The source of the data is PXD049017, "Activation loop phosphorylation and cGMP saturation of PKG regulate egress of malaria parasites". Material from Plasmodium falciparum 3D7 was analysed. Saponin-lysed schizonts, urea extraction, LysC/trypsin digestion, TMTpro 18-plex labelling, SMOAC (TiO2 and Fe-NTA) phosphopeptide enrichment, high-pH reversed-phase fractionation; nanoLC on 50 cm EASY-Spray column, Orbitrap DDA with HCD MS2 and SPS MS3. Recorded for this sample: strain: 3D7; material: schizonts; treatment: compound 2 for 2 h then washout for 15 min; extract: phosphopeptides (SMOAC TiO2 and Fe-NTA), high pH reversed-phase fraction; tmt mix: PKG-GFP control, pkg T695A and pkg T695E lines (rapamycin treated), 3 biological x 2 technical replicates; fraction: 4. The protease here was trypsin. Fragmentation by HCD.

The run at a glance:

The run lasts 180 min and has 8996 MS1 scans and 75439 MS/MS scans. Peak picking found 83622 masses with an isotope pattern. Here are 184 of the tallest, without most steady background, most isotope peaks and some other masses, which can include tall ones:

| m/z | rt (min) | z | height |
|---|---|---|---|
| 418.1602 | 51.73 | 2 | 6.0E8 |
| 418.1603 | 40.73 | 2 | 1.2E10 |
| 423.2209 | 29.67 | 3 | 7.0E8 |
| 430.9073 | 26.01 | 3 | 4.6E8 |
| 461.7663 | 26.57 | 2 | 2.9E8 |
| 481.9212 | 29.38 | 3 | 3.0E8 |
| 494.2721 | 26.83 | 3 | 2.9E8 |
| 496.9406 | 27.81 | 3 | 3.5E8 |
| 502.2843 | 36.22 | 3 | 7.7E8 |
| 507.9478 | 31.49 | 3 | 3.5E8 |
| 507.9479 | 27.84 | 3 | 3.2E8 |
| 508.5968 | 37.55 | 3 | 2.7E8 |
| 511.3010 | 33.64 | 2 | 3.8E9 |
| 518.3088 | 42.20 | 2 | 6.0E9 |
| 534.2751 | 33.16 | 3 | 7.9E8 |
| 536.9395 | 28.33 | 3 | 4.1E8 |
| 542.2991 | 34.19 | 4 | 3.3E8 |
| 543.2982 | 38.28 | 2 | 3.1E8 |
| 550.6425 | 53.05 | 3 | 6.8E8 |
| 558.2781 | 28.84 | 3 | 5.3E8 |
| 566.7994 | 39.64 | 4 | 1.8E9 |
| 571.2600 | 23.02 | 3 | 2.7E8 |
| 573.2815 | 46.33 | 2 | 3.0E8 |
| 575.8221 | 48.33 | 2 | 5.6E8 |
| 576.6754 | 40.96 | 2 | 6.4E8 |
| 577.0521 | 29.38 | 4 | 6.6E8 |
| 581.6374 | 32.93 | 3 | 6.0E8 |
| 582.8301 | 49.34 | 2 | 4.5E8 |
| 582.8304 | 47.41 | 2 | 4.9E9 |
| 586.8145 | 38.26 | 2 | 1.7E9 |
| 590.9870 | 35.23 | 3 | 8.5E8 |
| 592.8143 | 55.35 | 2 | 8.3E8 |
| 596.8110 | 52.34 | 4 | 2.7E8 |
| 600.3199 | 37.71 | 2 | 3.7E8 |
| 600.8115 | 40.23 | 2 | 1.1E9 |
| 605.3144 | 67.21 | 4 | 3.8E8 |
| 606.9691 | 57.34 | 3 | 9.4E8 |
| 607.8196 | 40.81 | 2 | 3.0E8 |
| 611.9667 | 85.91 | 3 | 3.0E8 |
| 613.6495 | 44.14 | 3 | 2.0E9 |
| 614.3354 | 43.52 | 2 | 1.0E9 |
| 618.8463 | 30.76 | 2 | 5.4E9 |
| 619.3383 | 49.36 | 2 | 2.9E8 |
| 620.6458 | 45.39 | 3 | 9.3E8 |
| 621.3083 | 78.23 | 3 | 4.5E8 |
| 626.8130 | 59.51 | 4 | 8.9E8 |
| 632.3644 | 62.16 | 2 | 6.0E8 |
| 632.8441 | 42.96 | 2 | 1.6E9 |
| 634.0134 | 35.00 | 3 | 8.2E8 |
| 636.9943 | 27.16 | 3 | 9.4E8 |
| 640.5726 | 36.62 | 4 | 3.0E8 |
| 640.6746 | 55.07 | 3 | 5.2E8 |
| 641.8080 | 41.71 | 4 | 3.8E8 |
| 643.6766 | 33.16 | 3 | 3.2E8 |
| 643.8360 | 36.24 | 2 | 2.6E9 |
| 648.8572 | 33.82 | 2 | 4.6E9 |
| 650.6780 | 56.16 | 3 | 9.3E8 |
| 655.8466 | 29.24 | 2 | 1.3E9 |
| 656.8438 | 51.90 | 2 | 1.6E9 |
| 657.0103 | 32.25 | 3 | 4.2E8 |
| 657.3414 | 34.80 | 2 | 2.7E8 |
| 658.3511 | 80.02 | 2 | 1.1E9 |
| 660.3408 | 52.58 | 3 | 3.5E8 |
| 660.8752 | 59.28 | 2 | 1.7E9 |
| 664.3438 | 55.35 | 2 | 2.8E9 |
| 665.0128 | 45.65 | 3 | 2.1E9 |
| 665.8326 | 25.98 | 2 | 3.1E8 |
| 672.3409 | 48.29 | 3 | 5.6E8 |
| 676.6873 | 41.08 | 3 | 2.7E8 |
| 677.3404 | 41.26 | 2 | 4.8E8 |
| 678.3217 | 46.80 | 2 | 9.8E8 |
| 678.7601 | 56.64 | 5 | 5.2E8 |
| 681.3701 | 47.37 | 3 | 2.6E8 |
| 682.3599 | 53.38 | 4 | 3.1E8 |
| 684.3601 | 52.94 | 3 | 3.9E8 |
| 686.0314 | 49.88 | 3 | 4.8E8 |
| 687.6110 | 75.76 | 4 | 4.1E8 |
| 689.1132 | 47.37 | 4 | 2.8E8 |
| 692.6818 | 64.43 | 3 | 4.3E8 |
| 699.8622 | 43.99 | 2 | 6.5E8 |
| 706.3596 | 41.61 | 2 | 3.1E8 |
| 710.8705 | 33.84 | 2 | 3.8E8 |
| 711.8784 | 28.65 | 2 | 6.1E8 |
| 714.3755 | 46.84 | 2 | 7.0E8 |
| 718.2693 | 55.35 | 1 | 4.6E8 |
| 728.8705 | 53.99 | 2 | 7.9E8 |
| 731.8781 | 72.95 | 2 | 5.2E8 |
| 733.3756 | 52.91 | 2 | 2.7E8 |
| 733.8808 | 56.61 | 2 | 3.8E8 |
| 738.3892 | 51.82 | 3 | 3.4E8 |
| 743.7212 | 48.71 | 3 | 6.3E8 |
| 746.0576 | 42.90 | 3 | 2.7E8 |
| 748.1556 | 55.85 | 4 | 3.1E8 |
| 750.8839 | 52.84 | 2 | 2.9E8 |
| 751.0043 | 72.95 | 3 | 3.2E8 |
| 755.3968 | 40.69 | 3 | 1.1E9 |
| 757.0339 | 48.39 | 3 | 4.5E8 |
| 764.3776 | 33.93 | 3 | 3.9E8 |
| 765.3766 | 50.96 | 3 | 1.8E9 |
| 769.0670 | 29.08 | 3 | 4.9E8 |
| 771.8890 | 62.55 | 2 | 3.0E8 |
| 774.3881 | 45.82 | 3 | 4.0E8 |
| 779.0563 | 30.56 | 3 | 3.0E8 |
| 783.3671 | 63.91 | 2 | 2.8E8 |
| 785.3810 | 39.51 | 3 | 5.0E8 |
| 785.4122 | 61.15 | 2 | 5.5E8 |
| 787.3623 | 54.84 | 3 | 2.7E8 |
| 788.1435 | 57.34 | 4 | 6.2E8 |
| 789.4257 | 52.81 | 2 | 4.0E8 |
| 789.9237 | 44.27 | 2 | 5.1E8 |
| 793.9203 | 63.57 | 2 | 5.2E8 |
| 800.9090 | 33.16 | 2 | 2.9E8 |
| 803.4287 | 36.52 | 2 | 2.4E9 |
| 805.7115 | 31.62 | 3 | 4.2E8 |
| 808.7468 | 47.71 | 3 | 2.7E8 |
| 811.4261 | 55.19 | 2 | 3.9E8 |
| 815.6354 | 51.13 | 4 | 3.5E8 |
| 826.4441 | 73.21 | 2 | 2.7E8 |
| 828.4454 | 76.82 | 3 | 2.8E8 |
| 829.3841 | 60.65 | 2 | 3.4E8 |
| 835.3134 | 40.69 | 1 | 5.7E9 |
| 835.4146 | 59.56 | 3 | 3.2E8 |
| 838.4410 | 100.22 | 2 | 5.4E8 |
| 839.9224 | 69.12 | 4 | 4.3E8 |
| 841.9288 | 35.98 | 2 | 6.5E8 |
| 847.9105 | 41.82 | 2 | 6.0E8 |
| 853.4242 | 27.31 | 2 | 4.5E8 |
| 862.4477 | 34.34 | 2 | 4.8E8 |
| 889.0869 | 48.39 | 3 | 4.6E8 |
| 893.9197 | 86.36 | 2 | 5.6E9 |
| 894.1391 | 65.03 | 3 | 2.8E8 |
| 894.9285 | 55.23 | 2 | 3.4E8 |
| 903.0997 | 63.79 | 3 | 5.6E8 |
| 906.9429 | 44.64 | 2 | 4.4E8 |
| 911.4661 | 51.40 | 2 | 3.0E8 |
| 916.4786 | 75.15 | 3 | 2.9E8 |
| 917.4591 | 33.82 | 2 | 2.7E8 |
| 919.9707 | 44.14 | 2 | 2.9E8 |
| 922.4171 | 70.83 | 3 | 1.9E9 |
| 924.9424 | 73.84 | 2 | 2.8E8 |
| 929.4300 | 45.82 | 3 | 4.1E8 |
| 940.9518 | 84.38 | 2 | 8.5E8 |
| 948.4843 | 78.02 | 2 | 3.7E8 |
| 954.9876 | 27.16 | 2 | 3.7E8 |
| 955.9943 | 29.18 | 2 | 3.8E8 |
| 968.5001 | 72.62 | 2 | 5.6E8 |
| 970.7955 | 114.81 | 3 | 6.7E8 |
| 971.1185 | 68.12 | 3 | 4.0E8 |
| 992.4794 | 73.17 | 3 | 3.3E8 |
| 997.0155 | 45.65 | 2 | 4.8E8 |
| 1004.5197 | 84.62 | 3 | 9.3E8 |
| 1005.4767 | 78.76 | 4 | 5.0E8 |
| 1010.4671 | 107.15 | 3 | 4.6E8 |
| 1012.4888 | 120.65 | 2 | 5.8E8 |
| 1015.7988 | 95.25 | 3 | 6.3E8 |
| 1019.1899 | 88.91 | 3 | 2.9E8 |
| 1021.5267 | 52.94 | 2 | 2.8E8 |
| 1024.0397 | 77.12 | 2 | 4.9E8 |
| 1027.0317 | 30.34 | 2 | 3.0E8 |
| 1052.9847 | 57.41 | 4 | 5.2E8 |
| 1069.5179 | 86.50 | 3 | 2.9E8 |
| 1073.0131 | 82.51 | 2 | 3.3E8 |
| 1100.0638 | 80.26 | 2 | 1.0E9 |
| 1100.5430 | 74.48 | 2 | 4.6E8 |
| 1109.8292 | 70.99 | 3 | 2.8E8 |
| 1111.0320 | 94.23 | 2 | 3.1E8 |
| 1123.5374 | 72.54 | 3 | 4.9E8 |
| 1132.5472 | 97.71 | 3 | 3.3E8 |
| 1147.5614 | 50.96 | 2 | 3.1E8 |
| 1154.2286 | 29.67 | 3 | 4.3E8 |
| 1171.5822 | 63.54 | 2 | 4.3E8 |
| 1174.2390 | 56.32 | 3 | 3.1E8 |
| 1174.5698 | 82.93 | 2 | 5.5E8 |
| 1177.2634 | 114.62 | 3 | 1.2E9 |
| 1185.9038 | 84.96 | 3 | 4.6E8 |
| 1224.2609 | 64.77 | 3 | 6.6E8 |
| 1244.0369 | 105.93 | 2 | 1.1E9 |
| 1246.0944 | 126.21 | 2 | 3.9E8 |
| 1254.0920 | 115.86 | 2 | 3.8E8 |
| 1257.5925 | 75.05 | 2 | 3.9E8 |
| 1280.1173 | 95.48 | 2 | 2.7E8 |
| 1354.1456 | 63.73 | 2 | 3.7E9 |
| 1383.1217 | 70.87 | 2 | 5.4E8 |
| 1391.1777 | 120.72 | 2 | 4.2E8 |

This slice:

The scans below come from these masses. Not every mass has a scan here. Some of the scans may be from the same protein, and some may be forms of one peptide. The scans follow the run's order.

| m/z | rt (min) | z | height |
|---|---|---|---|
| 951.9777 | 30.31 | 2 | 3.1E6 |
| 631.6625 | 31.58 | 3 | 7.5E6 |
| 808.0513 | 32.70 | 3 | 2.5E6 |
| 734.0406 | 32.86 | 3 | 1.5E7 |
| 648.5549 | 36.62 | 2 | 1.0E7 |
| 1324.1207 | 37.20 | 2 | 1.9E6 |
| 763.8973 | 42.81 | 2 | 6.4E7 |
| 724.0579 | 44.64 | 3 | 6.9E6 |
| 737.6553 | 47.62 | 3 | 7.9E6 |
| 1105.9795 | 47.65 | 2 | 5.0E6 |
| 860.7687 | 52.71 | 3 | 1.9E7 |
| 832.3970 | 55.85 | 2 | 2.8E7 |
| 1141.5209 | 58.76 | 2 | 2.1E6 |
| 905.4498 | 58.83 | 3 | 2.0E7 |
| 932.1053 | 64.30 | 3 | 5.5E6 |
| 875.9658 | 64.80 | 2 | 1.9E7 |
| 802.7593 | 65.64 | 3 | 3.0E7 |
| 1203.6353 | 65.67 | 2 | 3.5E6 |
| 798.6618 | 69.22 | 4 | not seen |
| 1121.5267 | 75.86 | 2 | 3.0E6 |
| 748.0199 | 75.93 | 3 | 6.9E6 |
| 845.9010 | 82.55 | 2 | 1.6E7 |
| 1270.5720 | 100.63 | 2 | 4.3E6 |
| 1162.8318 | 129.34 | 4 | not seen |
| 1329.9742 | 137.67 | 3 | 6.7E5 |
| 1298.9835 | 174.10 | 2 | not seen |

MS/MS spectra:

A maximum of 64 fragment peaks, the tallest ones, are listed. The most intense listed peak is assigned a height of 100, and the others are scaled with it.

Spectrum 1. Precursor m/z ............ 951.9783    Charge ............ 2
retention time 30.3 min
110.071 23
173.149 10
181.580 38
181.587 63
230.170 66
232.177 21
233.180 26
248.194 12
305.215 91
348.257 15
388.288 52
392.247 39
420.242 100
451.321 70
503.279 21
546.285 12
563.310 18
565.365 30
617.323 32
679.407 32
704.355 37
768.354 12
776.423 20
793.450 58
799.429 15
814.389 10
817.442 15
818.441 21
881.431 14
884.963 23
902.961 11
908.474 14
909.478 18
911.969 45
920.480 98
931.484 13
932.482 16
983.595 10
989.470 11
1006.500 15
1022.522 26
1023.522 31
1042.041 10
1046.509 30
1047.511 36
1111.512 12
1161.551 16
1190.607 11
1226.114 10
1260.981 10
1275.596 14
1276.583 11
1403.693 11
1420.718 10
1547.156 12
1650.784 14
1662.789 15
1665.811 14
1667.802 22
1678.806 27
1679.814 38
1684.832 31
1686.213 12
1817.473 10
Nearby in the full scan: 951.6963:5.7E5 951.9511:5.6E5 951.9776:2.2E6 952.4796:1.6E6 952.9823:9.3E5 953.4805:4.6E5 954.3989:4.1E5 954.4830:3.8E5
Fragment matches:
305.215 cleaved tag
392.247 a1+
420.242 b1+
451.321 y1+
503.279 b2-CH4SO+
565.365 y2+
617.323 b3-CH4SO+
679.407 y3+
704.355 b4-CH4SO+
768.354 b4+
776.423 y4-NH3+
793.450 y4+
817.442 b5-CH4SO+
881.431 b5+
908.474 y5+
931.484 b6-CH4SO+
1022.522 y6+
1023.522 y6+ isotope
1046.509 b7-CH4SO+
1047.511 b7-CH4SO+ isotope
Match: [+304.2071]-DM[+15.9949]NSINDNNNK[+304.2071] (99%)

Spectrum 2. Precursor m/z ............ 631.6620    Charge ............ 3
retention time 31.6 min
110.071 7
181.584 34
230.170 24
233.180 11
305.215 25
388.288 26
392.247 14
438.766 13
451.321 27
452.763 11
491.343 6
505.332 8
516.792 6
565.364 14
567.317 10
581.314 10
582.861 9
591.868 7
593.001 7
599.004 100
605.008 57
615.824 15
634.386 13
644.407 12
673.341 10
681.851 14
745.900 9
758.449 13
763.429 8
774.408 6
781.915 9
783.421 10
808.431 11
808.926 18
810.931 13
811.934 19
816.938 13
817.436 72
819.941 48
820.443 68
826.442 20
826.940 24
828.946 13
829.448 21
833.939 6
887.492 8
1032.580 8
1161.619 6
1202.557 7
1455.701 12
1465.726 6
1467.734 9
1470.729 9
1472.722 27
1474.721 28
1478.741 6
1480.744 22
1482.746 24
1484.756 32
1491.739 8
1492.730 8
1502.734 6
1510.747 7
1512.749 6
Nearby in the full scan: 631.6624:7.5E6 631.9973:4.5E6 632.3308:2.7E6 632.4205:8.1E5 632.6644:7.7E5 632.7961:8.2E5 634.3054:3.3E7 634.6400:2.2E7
Fragment matches:
305.215 cleaved tag
392.247 b1+
451.321 y1+
452.763 b5++
505.332 b2+
516.792 b6++
565.364 y2+
581.314 b7++
599.004 prec-H3PO4+++
615.824 b8-H3PO4++
634.386 y3-H3PO4+
644.407 b3-NH3+
758.449 b4-NH3+
763.429 y4-H3PO4+
887.492 b5-NH3+
1032.580 b6+
1161.619 b7+
Match: [+304.2071]-SLRNEQES[+79.9663]NK[+304.2071] (99%)

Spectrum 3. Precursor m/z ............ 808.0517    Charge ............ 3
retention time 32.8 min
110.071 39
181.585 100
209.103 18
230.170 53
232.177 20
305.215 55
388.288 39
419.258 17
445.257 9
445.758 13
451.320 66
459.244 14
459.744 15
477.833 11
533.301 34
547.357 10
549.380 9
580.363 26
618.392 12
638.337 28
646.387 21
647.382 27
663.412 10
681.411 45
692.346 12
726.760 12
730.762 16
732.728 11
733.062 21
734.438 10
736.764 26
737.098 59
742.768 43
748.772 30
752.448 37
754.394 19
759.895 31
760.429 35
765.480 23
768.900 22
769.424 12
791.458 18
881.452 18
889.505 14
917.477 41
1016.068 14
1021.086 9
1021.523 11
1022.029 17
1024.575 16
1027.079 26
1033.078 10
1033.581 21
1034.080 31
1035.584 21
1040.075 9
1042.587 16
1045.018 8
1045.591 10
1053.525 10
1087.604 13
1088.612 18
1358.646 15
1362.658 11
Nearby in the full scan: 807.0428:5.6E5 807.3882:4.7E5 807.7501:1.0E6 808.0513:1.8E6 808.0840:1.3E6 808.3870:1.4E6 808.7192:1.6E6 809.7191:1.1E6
Fragment matches:
110.071 immonium H
305.215 cleaved tag
419.258 b1+
445.257 y5++
451.320 y1+
533.301 b2+
580.363 y2+
618.392 a3+
646.387 b3+
681.411 y3+
734.438 y4-H2O+
752.448 y4+
760.429 b4+
889.505 y5+
1087.604 y7+
1088.612 y7+ isotope
Match: [+304.2071]-NNLNM[+15.9949]S[+79.9663]NM[+15.9949]PTHATEK[+304.2071] (95%)

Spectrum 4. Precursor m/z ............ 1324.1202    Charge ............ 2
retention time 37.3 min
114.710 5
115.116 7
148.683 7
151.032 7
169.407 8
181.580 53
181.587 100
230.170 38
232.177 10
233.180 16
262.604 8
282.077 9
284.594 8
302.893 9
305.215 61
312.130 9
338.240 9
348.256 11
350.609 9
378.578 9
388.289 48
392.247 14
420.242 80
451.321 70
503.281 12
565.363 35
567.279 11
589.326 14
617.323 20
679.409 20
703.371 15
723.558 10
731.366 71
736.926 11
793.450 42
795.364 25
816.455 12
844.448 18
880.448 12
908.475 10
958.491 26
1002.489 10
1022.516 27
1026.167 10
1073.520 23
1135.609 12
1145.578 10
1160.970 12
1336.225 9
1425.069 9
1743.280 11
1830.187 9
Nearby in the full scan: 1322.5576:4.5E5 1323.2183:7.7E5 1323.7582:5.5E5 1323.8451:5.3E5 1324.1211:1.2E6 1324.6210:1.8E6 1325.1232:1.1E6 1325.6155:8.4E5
Fragment matches:
305.215 cleaved tag
392.247 a1+
420.242 b1+
451.321 y1+
503.281 b2-CH4SO+
565.363 y2+
567.279 b2+
617.323 b3-CH4SO+
679.409 y3+
731.366 b4-CH4SO+
793.450 y4+
795.364 b4+
844.448 b5-CH4SO+
908.475 y5+
958.491 b6-CH4SO+
1022.516 y6+
1073.520 b7-CH4SO+
1135.609 y7+
Match: [+304.2071]-DM[+15.9949]NNINDM[+15.9949]NNINDNNNK[+304.2071] (99%)

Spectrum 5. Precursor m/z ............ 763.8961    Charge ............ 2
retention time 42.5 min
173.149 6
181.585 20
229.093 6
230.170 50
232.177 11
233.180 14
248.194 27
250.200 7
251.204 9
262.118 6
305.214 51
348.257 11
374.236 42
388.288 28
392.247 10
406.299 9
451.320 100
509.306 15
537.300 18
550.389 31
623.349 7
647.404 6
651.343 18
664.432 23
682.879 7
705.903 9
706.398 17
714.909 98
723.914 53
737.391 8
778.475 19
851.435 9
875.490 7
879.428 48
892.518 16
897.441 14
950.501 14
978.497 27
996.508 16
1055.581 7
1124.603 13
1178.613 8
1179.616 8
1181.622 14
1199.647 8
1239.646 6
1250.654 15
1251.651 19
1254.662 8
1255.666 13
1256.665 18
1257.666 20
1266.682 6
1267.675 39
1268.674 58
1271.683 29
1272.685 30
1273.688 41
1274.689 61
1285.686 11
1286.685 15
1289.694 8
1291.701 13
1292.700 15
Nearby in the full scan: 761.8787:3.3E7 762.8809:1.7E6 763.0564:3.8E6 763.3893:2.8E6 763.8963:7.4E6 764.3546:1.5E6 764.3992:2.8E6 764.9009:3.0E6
Fragment matches:
305.214 cleaved tag
451.320 y1+
537.300 b2-H3PO4+
550.389 y2+
647.404 y3-NH3+
651.343 b3-H3PO4+
664.432 y3+
714.909 prec-H3PO4++
778.475 y4+
875.490 y5-NH3+
879.428 b5-H3PO4+
892.518 y5+
978.497 b6-H3PO4+
1055.581 y6+
Match: [+304.2071]-S[+79.9663]YNNNVK[+304.2071] (99%)

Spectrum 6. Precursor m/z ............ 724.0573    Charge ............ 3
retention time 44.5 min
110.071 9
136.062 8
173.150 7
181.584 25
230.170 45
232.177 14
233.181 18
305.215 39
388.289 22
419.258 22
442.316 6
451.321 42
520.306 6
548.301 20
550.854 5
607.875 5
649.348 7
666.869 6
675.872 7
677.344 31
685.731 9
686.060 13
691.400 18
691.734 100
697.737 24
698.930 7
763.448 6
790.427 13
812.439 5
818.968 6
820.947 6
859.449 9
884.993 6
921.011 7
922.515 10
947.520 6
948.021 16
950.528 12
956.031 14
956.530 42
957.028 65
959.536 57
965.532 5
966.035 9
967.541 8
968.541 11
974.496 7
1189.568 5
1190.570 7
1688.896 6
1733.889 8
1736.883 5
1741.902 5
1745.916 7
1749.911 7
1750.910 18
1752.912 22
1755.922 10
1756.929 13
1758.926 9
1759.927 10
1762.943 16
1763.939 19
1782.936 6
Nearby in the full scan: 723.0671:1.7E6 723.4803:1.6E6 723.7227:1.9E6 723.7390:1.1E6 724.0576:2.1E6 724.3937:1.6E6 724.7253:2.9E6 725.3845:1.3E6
Fragment matches:
305.215 cleaved tag
419.258 b1+
442.316 y2++
451.321 y1+
520.306 a2+
548.301 b2+
649.348 a3+
677.344 b3+
691.400 prec-H3PO4+++
790.427 b4+
859.449 b5-H3PO4+
1189.568 b8-H3PO4+
1190.570 b8-H3PO4+ isotope
1733.889 y9-H2O+
Match: [+304.2071]-NEEIS[+79.9663]NSEK[+304.2071]K[+304.2071] (55%); or [+304.2071]-NEEISNS[+79.9663]EK[+304.2071]K[+304.2071] (45%)
Localization is not certain.

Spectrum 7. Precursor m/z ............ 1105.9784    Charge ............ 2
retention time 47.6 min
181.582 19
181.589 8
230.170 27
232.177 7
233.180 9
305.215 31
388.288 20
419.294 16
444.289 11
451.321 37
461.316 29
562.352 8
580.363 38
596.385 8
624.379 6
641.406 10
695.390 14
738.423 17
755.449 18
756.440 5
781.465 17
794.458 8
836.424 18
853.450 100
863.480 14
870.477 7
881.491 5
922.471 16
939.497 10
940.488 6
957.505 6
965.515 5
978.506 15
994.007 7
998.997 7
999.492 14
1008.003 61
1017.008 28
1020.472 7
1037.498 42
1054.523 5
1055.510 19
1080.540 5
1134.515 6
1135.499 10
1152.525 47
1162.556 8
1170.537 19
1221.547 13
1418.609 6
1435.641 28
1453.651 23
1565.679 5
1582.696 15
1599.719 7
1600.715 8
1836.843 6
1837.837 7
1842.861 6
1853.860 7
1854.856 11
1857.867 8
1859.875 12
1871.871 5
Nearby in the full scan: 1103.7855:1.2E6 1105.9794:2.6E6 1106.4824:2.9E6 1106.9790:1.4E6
Fragment matches:
305.215 cleaved tag
451.321 y1+
461.316 b1+
562.352 y2-H2O+
580.363 y2+
596.385 a2+
624.379 b2+
695.390 y3+
738.423 b3+
794.458 y4+
836.424 b4-NH3+
853.450 b4+
863.480 y5-H3PO4+
922.471 b5-H3PO4+
978.506 y6-H3PO4+
1037.498 b6-H3PO4+
1152.525 b7-H3PO4+
Match: [+304.2071]-RYNDS[+79.9663]DDS[+79.9663]VDEK[+304.2071] (99%)

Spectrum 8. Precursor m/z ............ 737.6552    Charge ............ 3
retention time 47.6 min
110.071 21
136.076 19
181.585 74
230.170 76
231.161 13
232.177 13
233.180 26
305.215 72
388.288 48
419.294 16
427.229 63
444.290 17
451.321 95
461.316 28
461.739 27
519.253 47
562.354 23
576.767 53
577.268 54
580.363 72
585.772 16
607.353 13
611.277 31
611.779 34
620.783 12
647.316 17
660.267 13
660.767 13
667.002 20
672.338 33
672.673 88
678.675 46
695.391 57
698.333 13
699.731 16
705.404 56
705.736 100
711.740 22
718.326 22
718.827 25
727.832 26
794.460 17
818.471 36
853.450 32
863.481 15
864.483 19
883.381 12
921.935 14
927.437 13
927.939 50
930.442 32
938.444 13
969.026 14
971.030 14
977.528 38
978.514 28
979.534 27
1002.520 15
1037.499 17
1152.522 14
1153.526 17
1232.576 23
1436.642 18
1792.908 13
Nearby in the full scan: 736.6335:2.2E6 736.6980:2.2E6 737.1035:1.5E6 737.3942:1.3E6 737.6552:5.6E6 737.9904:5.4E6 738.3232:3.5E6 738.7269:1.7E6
Same neutral mass as scan 7, at another charge and at about the same time. Shared peaks include that scan's b1+, b4+, y1+, y2+, y3+ and y4+.
Fragment matches:
136.076 immonium Y
231.161 b1++
305.215 cleaved tag
427.229 b4++
451.321 y1+
461.316 b1+
461.739 b5-H3PO4++
519.253 b6-H3PO4++
562.354 y2-H2O+
576.767 b7-H3PO4++
577.268 b7-H3PO4++ isotope
580.363 y2+
607.353 b2-NH3+
660.267 b8-H3PO4++
660.767 b8-H3PO4++ isotope
695.391 y3+
794.460 y4+
853.450 b4+
863.481 y5-H3PO4+
978.514 y6-H3PO4+
1037.499 b6-H3PO4+
1152.522 b7-H3PO4+
1153.526 b7-H3PO4+ isotope
Match: [+304.2071]-RYNDS[+79.9663]DDS[+79.9663]VDEK[+304.2071] (99%)

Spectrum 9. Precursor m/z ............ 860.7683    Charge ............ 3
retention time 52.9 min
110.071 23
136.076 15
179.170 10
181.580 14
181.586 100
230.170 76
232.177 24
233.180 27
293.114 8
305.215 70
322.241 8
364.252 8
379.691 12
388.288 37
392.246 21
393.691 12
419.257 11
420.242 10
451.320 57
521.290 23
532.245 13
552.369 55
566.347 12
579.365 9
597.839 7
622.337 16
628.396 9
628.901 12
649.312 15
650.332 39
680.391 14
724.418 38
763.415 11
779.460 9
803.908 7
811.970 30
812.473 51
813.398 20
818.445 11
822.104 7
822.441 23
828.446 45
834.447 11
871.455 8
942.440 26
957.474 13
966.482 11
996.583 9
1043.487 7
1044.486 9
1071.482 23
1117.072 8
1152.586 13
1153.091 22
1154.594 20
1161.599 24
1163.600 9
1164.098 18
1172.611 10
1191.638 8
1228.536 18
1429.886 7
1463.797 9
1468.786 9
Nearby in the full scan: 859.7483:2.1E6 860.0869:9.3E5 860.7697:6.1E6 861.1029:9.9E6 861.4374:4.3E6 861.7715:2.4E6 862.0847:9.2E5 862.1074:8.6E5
Fragment matches:
136.076 immonium Y
305.215 cleaved tag
364.252 a1+
392.246 b1+
451.320 y1+
521.290 b2+
552.369 y2+
622.337 a3+
628.396 y6++
628.901 y6++ isotope
650.332 b3+
724.418 y4+
813.398 b4+
942.440 b5+
957.474 y11-NH3++
1043.487 a6+
1044.486 a6+ isotope
1071.482 b6+
Match: [+304.2071]-SEEYEESS[+79.9663]VK[+304.2071]GDTK[+304.2071] (55%); or [+304.2071]-SEEYEES[+79.9663]SVK[+304.2071]GDTK[+304.2071] (45%)
Localization is not certain.

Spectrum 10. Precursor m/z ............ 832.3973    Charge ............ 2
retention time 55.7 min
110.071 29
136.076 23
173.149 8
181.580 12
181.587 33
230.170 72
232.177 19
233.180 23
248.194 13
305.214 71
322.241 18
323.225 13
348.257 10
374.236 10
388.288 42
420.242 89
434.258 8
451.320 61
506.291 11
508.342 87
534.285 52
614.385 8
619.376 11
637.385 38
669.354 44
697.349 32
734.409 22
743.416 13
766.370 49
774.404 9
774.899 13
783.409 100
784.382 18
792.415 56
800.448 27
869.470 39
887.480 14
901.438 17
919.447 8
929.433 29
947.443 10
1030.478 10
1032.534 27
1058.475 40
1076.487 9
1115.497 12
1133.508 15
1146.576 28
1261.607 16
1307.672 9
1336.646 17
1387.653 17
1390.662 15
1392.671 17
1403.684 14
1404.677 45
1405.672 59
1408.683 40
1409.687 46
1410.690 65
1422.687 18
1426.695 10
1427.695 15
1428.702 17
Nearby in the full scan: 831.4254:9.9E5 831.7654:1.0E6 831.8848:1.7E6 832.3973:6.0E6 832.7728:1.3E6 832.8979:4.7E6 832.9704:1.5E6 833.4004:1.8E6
Fragment matches:
136.076 immonium Y
305.214 cleaved tag
420.242 b1+
451.320 y1+
506.291 a2+
508.342 y2+
534.285 b2+
619.376 y3-H2O+
637.385 y3+
669.354 a3+
697.349 b3+
766.370 b4-H3PO4+
783.409 prec-H3PO4++
800.448 y4+
869.470 y5-H3PO4+
929.433 b5-H3PO4+
1032.534 y6-H3PO4+
1058.475 b6-H3PO4+
1115.497 b7-H3PO4+
1146.576 y7-H3PO4+
Match: [+304.2071]-DNYS[+79.9663]YEGK[+304.2071] (99%)

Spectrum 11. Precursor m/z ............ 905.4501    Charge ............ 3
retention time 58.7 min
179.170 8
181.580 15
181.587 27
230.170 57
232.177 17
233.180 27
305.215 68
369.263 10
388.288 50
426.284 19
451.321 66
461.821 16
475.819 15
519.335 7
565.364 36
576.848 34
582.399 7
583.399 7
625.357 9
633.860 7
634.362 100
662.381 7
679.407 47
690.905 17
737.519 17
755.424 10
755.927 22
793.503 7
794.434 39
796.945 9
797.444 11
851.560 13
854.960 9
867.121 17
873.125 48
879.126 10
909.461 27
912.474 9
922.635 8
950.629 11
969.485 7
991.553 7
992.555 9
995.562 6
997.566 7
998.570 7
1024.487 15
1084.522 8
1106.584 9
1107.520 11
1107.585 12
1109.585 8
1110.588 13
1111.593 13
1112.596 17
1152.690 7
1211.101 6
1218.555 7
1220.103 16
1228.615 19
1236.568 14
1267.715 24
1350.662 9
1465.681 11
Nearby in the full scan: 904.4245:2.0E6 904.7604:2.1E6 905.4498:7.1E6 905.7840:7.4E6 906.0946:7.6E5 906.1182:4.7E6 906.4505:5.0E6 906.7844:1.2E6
Fragment matches:
305.215 cleaved tag
369.263 b1++
426.284 b2++
451.321 y1+
475.819 b3++
519.335 b4++
565.364 y2+
576.848 b5++
625.357 b6-H2O++
634.362 b6++
662.381 y3-NH3+
679.407 y3+
690.905 b7++
737.519 b1+
755.424 b8++
794.434 y4+
796.945 b9-H3PO4++
797.444 b9-H3PO4++ isotope
851.560 b2+
909.461 y5+
922.635 a3+
950.629 b3+
969.485 b12-H3PO4++
1024.487 y6+
1107.520 y7-H3PO4+
1152.690 b5+
1236.568 y8-H3PO4+
1267.715 b6+
Match: [+304.2071]-K[+304.2071]NVSDDIET[+79.9663]DDDNNK[+304.2071] (99%)

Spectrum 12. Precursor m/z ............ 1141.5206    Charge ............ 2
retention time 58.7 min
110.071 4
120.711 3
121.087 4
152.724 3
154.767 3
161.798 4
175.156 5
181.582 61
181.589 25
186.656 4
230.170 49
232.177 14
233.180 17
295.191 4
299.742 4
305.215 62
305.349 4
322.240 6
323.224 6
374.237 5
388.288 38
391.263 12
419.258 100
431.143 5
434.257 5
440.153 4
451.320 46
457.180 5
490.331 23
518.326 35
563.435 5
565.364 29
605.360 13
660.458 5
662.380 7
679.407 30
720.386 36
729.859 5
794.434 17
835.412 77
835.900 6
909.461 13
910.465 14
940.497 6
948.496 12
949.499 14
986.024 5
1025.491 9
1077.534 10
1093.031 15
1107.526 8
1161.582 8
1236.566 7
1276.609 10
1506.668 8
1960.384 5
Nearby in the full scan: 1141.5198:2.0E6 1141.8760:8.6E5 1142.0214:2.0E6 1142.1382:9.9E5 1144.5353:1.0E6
Relative to scan 11, the neutral mass is about 432.30 Da lighter. The peaks in common include that scan's y1+, y2+, y3+, y4+ and y5+. Shifted by that mass: scan 11's b2+ to 419.258 (b1+ here), b3+ to 518.326 (b2+ here), b5+ to 720.386 (b4+ here), b6+ to 835.412 (b5+ here).
Fragment matches:
305.215 cleaved tag
391.263 a1+
419.258 b1+
451.320 y1+
490.331 a2+
518.326 b2+
565.364 y2+
605.360 b3+
662.380 y3-NH3+
679.407 y3+
720.386 b4+
794.434 y4+
835.412 b5+
909.461 y5+
910.465 y5+ isotope
948.496 b6+
949.499 b6+ isotope
1077.534 b7+
1107.526 y7-H3PO4+
1236.566 y8-H3PO4+
Match: [+304.2071]-NVSDDIET[+79.9663]DDDNNK[+304.2071] (99%)

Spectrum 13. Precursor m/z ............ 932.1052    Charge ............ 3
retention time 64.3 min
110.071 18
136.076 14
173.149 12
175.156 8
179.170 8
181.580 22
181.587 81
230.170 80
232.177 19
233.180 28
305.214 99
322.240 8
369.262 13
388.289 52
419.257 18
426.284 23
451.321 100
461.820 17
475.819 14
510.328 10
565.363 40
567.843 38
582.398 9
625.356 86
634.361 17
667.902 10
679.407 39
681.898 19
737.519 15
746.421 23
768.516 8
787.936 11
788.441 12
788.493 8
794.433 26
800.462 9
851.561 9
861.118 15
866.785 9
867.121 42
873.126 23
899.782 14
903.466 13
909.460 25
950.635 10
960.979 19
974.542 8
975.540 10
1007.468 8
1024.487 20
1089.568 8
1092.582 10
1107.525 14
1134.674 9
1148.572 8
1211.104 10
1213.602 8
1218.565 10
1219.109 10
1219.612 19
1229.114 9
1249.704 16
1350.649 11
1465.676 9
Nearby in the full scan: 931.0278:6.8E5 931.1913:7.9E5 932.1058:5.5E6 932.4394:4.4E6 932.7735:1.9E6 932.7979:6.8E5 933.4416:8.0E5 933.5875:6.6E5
Compared with scan 11, the neutral mass is about 79.97 Da heavier. Shared peaks include that scan's b3+, b3++, y1+, y2+, y3+, y4+, y5+ and y6+.
Fragment matches:
305.214 cleaved tag
369.262 b1++
426.284 b2++
451.321 y1+
475.819 b3++
510.328 b4-H3PO4++
565.363 y2+
567.843 b5-H3PO4++
625.356 b6-H3PO4++
679.407 y3+
681.898 b7-H3PO4++
737.519 b1+
746.421 b8-H3PO4++
794.433 y4+
851.561 b2+
909.460 y5+
950.635 b3+
1007.468 y6-NH3+
1024.487 y6+
1107.525 y7-H3PO4+
1134.674 b5-H3PO4+
1249.704 b6-H3PO4+
Match: [+304.2071]-K[+304.2071]NVS[+79.9663]DDIET[+79.9663]DDDNNK[+304.2071] (99%)

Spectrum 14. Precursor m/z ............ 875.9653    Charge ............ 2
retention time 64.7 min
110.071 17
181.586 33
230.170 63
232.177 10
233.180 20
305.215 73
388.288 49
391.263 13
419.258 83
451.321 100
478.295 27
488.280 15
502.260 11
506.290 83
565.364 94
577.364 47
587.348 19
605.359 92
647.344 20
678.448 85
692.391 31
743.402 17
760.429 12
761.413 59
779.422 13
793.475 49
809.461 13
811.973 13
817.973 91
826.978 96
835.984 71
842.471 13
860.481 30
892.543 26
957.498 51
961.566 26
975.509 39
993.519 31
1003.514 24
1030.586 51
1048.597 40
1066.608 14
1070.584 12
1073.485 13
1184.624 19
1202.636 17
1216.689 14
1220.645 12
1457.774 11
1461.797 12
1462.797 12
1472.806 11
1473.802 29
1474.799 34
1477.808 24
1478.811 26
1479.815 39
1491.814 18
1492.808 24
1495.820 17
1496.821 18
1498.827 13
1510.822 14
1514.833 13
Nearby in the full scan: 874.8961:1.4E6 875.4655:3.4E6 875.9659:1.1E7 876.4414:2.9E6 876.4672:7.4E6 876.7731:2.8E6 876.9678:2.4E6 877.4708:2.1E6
Fragment matches:
305.215 cleaved tag
391.263 a1+
419.258 b1+
451.321 y1+
478.295 a2+
488.280 b2-H2O+
506.290 b2+
565.364 y2+
577.364 a3+
587.348 b3-H2O+
605.359 b3+
678.448 y3+
692.391 b4+
761.413 b5-H3PO4+
793.475 y4+
826.978 prec-H3PO4++
860.481 b6-H3PO4+
892.543 y5+
961.566 y6-H3PO4+
975.509 b7-H3PO4+
1048.597 y7-H3PO4+
1073.485 b7+
1202.636 b9-H3PO4+
Match: [+304.2071]-NSVSS[+79.9663]VDINK[+304.2071] (99%)

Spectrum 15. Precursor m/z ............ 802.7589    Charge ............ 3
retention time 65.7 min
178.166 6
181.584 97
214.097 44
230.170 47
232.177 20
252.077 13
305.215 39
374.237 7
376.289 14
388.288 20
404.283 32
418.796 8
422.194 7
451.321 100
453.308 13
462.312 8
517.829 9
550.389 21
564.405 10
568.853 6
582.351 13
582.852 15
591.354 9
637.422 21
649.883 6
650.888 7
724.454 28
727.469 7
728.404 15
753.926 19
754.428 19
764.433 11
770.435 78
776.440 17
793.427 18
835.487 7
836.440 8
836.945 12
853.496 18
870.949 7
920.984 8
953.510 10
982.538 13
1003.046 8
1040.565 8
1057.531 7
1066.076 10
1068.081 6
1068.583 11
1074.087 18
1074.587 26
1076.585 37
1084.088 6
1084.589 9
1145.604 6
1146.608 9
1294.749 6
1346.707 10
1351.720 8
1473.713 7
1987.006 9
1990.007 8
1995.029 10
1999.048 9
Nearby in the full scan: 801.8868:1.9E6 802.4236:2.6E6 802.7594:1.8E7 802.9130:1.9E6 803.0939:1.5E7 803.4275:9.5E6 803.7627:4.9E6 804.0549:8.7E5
Fragment matches:
305.215 cleaved tag
376.289 a1+
404.283 b1+
418.796 b2++
451.321 y1+
453.308 b3-H3PO4++
517.829 b4-H3PO4++
550.389 y2+
582.351 b5-H3PO4++
582.852 b5-H3PO4++ isotope
637.422 y3+
724.454 y4+
728.404 b7-H3PO4++
835.487 y5-H2O+
836.440 b9-H3PO4++
836.945 b9-H3PO4++ isotope
853.496 y5+
982.538 y6+
1145.604 y7+
1146.608 y7+ isotope
Match: [+304.2071]-VK[+304.2071]S[+79.9663]EEYEESSVK[+304.2071] (99%)

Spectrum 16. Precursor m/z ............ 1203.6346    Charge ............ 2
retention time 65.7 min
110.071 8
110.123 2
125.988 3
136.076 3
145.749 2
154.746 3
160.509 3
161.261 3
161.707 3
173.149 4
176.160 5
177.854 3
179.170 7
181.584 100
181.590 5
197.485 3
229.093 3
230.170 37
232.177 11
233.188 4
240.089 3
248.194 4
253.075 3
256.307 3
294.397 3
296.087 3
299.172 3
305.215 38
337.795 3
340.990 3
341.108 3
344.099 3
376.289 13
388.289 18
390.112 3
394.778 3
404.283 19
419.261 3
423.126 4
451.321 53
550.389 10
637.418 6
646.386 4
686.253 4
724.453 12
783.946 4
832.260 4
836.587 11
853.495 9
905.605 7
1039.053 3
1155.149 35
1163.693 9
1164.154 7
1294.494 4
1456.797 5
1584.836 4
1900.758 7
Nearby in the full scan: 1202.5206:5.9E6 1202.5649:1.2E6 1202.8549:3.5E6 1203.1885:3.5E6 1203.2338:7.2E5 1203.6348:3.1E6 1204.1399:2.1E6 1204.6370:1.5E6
The same neutral mass as scan 15, at another charge and at about the same time. Recurring here: that scan's b1+, y1+, y2+, y3+, y4+ and y5+.
Fragment matches:
136.076 immonium Y
305.215 cleaved tag
376.289 a1+
404.283 b1+
451.321 y1+
550.389 y2+
637.418 y3+
724.453 y4+
836.587 b2+
853.495 y5+
905.605 b3-H3PO4+
1163.693 b5-H3PO4+
1584.836 b8-H3PO4+
Match: [+304.2071]-VK[+304.2071]S[+79.9663]EEYEESSVK[+304.2071] (99%)

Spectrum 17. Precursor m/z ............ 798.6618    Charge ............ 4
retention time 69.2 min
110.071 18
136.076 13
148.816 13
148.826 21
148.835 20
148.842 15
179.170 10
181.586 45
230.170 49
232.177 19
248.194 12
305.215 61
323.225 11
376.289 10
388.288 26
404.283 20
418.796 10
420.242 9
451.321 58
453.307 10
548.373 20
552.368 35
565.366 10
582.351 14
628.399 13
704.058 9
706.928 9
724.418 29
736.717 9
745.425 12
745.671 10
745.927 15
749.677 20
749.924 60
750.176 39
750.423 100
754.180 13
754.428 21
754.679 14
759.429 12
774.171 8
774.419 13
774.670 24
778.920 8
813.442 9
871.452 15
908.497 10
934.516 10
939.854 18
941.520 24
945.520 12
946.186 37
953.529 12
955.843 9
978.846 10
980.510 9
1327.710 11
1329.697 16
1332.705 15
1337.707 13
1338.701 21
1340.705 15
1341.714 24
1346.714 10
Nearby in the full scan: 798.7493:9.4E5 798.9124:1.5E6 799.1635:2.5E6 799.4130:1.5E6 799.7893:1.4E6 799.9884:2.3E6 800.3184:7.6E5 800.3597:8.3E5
Fragment matches:
136.076 immonium Y
305.215 cleaved tag
376.289 a1+
404.283 b1+
418.796 b2++
451.321 y1+
453.307 b3-H3PO4++
552.368 y2+
582.351 b5-H3PO4++
628.399 y6++
724.418 y4+
774.171 prec-H3PO4++++
774.419 prec-H3PO4++++ isotope
774.670 prec-H3PO4++++ 2nd isotope
Match: [+304.2071]-VK[+304.2071]S[+79.9663]EEYEESS[+79.9663]VK[+304.2071]GDTK[+304.2071] (35%); or [+304.2071]-VK[+304.2071]S[+79.9663]EEY[+79.9663]EESSVK[+304.2071]GDTK[+304.2071] (30%); or [+304.2071]-VK[+304.2071]S[+79.9663]EEYEES[+79.9663]SVK[+304.2071]GDTK[+304.2071] (30%)
Localization is not certain.

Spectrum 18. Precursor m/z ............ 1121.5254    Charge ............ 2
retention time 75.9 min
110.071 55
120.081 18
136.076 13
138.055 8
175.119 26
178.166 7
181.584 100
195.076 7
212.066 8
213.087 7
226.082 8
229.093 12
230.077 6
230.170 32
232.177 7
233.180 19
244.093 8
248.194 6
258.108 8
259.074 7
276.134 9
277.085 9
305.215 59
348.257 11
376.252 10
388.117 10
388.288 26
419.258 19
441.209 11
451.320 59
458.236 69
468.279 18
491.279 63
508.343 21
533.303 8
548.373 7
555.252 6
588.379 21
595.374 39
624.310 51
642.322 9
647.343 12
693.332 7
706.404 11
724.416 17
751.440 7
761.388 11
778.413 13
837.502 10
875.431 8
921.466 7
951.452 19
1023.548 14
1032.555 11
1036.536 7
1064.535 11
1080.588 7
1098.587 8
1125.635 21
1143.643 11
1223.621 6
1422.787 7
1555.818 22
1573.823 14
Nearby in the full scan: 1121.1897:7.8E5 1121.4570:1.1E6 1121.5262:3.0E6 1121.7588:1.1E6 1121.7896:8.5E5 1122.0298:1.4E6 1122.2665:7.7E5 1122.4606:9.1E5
Fragment matches:
120.081 immonium F
175.119 y1+
305.215 cleaved tag
348.257 a1+
376.252 b1+
441.209 y4-NH3+
458.236 y4+
491.279 b2+
624.310 y6-H3PO4+
921.466 b6+
1223.621 y8-H3PO4+
1422.787 b8-H3PO4+
Match: [+304.2071]-ADPFADK[+304.2071]S[+79.9663]PS[+79.9663]PGER (90%)

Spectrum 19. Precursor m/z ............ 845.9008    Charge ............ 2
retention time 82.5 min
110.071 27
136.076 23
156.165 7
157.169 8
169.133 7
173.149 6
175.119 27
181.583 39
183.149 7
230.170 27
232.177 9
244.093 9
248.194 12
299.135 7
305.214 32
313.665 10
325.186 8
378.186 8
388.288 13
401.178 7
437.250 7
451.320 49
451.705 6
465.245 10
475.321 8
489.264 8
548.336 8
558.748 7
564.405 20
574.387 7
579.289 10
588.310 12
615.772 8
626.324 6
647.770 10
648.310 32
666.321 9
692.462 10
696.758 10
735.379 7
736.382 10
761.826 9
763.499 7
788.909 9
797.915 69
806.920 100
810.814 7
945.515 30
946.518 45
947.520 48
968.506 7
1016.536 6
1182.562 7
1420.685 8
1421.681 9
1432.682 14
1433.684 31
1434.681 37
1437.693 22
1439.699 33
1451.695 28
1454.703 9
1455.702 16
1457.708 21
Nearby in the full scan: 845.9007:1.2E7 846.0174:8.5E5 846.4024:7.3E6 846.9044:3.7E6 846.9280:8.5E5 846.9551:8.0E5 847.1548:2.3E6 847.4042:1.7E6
Fragment matches:
175.119 y1+
305.214 cleaved tag
401.178 y3-NH3+
437.250 a1+
465.245 b1+
579.289 b2+
588.310 y5+
648.310 b3-H3PO4+
735.379 y6+
945.515 y8+
Match: [+304.2071]-C[+57.0215]NS[+79.9663]PIFGINER (90%)

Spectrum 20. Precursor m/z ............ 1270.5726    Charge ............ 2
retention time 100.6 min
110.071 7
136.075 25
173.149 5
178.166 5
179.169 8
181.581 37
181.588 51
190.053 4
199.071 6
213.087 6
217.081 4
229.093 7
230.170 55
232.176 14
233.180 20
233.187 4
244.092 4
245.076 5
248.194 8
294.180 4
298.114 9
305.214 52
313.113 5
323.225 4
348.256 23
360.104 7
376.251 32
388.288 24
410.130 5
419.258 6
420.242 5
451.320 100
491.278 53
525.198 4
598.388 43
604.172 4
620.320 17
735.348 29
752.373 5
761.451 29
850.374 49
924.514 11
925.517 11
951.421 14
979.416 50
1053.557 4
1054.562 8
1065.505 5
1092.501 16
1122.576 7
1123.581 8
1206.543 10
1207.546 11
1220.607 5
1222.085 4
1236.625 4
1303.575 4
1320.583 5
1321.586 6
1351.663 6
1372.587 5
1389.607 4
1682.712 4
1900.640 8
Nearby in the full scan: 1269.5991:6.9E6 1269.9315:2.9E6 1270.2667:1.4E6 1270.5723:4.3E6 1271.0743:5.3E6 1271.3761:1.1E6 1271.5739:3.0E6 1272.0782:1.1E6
Fragment matches:
136.075 immonium Y
217.081 DE-CO internal
229.093 NN internal
245.076 DE internal
305.214 cleaved tag
348.256 a1+
360.104 DED internal
376.251 b1+
451.320 y1+
491.278 b2+
598.388 y2+
620.320 b3+
735.348 b4+
761.451 y3+
850.374 b5+
924.514 y4+
925.517 y4+ isotope
951.421 a6+
979.416 b6+
1053.557 y5+
1092.501 b7+
1122.576 y6-H3PO4+
1123.581 y6-H3PO4+ isotope
1206.543 b8+
1207.546 b8+ isotope
1236.625 y7-H3PO4+
1320.583 b9+
1321.586 b9+ isotope
1389.607 b10-H3PO4+
Match: [+304.2071]-ADEDDELNNS[+79.9663]EYYFK[+304.2071] (99%)

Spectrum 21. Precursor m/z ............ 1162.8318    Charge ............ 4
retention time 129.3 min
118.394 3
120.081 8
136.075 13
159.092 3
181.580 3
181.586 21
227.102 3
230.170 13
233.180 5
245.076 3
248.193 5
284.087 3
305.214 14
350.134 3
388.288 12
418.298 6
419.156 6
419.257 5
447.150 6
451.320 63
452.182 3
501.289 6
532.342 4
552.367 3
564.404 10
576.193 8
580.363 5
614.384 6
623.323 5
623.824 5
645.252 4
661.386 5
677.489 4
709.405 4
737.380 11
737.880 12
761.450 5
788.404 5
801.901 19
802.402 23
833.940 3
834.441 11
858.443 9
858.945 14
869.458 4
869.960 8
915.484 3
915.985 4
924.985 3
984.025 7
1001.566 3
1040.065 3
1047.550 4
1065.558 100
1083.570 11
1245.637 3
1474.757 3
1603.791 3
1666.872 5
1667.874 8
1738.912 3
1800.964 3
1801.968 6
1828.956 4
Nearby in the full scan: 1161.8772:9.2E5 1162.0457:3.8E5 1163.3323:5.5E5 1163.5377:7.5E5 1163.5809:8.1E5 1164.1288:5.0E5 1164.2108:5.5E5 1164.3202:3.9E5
Fragment matches:
136.075 immonium Y
305.214 cleaved tag
350.134 EGY internal
419.257 b1+
451.320 y1+
501.289 b6++
623.323 b8++
623.824 b8++ isotope
737.380 b10++
737.880 b10++ isotope
801.901 b11++
802.402 b11++ isotope
833.940 y11++
858.443 b12++
858.945 b12++ isotope
869.458 y12++
869.960 y12++ isotope
1001.566 b6+
1245.637 b8+
1474.757 y23-H3PO4++
1666.872 y11+
1667.874 y11+ isotope
1800.964 a13+
1801.968 a13+ isotope
1828.956 b13+
Match: [+304.2071]-NRPLTDEDLDELLPS[+79.9663]EGYEIVQAPEEYEAIRNNK[+304.2071] (80%); or [+304.2071]-NRPLTDEDLDELLPSEGY[+79.9663]EIVQAPEEYEAIRNNK[+304.2071] (10%)
Localization is not certain.

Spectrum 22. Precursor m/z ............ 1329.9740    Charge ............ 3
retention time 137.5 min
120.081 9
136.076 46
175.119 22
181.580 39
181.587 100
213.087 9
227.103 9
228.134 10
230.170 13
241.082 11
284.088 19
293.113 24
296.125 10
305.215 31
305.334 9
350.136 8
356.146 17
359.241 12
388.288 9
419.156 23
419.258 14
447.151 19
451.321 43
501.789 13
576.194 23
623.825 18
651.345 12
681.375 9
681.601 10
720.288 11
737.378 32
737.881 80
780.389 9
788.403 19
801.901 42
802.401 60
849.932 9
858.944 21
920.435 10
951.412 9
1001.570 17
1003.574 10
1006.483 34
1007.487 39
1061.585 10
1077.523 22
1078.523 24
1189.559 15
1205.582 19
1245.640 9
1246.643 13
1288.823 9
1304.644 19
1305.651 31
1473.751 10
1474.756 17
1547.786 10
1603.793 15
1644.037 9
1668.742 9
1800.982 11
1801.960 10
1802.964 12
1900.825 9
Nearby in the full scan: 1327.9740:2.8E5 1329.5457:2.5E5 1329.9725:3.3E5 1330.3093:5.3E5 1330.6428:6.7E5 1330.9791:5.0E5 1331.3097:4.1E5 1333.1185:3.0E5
Fragment matches:
136.076 immonium Y
175.119 y1+
305.215 cleaved tag
350.136 EGY internal
356.146 PEE internal
359.241 y3+
419.258 b1+
651.345 y5+
737.378 b10++
780.389 y6+
801.901 b11++
802.401 b11++ isotope
849.932 b12-NH3++
1001.570 b6+
1006.483 y8+
1007.487 y8+ isotope
1077.523 y9+
1078.523 y9+ isotope
1205.582 y10+
1245.640 b8+
1246.643 b8+ isotope
1304.644 y11+
1473.751 b10+
1474.756 b10+ isotope
Match: [+304.2071]-NRPLTDEDLDELLPS[+79.9663]EGYEIVQAPEEYEAIR (55%); or [+304.2071]-NRPLTDEDLDELLPSEGY[+79.9663]EIVQAPEEYEAIR (30%)
Localization is not certain.

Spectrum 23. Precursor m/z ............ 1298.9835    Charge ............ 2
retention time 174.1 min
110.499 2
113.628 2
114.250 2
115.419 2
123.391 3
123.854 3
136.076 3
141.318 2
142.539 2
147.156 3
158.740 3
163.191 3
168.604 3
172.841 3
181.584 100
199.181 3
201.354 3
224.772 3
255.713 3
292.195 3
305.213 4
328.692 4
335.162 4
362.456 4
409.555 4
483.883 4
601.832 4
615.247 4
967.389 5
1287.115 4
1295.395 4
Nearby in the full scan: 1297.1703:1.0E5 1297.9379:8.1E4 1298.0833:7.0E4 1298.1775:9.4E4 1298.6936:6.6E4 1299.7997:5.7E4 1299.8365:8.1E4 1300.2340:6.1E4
Fragment matches: none made
Match: unassigned

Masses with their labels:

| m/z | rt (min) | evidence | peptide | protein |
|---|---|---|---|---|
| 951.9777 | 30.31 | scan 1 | [+304.2071]-DM[+15.9949]NSINDNNNK[+304.2071] | VAC14 domain-containing protein, putative (Q8I5G0) |
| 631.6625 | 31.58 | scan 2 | [+304.2071]-SLRNEQES[+79.9663]NK[+304.2071] | Uncharacterized protein (Q8I490) |
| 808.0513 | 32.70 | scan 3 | [+304.2071]-NNLNM[+15.9949]S[+79.9663]NM[+15.9949]PTHATEK[+304.2071] | Splicing factor 3B subunit 1, putative (O77327) |
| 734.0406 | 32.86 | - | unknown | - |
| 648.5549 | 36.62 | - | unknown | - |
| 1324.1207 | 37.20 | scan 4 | [+304.2071]-DM[+15.9949]NNINDM[+15.9949]NNINDNNNK[+304.2071] | VAC14 domain-containing protein, putative (Q8I5G0) |
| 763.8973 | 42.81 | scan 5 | [+304.2071]-S[+79.9663]YNNNVK[+304.2071] | Serine/threonine protein kinase (Q8IL41) |
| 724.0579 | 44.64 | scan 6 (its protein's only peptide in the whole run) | [+304.2071]-NEEIS[+79.9663]NSEK[+304.2071]K[+304.2071] (site uncertain) | WW domain-binding protein 11, putative (Q8ILI4) (rests on one peptide) |
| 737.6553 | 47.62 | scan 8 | [+304.2071]-RYNDS[+79.9663]DDS[+79.9663]VDEK[+304.2071] | VAC14 domain-containing protein, putative (Q8I5G0) |
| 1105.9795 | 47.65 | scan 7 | [+304.2071]-RYNDS[+79.9663]DDS[+79.9663]VDEK[+304.2071] | VAC14 domain-containing protein, putative (Q8I5G0) |
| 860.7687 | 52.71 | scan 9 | [+304.2071]-SEEYEESS[+79.9663]VK[+304.2071]GDTK[+304.2071] (site uncertain) | RING-type domain-containing protein (B9ZSI0) |
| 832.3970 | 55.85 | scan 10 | [+304.2071]-DNYS[+79.9663]YEGK[+304.2071] | VAC14 domain-containing protein, putative (Q8I5G0) |
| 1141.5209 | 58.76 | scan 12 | [+304.2071]-NVSDDIET[+79.9663]DDDNNK[+304.2071] | VAC14 domain-containing protein, putative (Q8I5G0) |
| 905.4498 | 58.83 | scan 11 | [+304.2071]-K[+304.2071]NVSDDIET[+79.9663]DDDNNK[+304.2071] | VAC14 domain-containing protein, putative (Q8I5G0) |
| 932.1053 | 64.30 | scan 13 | [+304.2071]-K[+304.2071]NVS[+79.9663]DDIET[+79.9663]DDDNNK[+304.2071] | VAC14 domain-containing protein, putative (Q8I5G0) |
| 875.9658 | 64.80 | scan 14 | [+304.2071]-NSVSS[+79.9663]VDINK[+304.2071] | VAC14 domain-containing protein, putative (Q8I5G0) |
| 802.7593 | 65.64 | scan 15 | [+304.2071]-VK[+304.2071]S[+79.9663]EEYEESSVK[+304.2071] | RING-type domain-containing protein (B9ZSI0) |
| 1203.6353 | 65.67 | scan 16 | [+304.2071]-VK[+304.2071]S[+79.9663]EEYEESSVK[+304.2071] | RING-type domain-containing protein (B9ZSI0) |
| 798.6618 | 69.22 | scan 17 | [+304.2071]-VK[+304.2071]S[+79.9663]EEYEESS[+79.9663]VK[+304.2071]GDTK[+304.2071] (site uncertain) | RING-type domain-containing protein (B9ZSI0) |
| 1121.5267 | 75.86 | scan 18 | [+304.2071]-ADPFADK[+304.2071]S[+79.9663]PS[+79.9663]PGER | Splicing factor 3B subunit 1, putative (O77327) |
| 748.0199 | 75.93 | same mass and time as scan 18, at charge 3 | [+304.2071]-ADPFADK[+304.2071]S[+79.9663]PS[+79.9663]PGER | Splicing factor 3B subunit 1, putative (O77327) |
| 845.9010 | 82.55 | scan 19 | [+304.2071]-C[+57.0215]NS[+79.9663]PIFGINER | Serine/threonine protein kinase (Q8IL41) |
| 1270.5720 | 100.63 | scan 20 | [+304.2071]-ADEDDELNNS[+79.9663]EYYFK[+304.2071] | VAC14 domain-containing protein, putative (Q8I5G0) |
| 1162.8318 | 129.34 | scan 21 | [+304.2071]-NRPLTDEDLDELLPS[+79.9663]EGYEIVQAPEEYEAIRNNK[+304.2071] (site uncertain) | Splicing factor 3B subunit 1, putative (O77327) |
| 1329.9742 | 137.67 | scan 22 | [+304.2071]-NRPLTDEDLDELLPS[+79.9663]EGYEIVQAPEEYEAIR (site uncertain) | Splicing factor 3B subunit 1, putative (O77327) |
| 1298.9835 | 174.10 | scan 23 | unknown | - |

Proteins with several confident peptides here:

- Scans 1, 4, 7, 8, 10, 11, 12, 13, 14 and 20: 8 peptides of VAC14 domain-containing protein, putative (PF3D7_1225700, Q8I5G0). These scans cover residues 98-112, 123-137, 259-270, 338-347, 904-931 and 983-990 of its 1501 residues.
- Scans 3, 18, 21 and 22: 4 peptides of Splicing factor 3B subunit 1, putative (PF3D7_0308900, O77327). These scans cover residues 139-152, 257-271 and 407-440 of its 1386 residues.
- Scans 5 and 19: 2 peptides of Serine/threonine protein kinase (PF3D7_1443000, Q8IL41). These scans cover residues 354-364 and 990-996 of its 1268 residues.
- Scans 9, 15, 16 and 17: 3 peptides of RING-type domain-containing protein (PF3D7_0103300, B9ZSI0). These scans cover residues 463-478 of its 918 residues.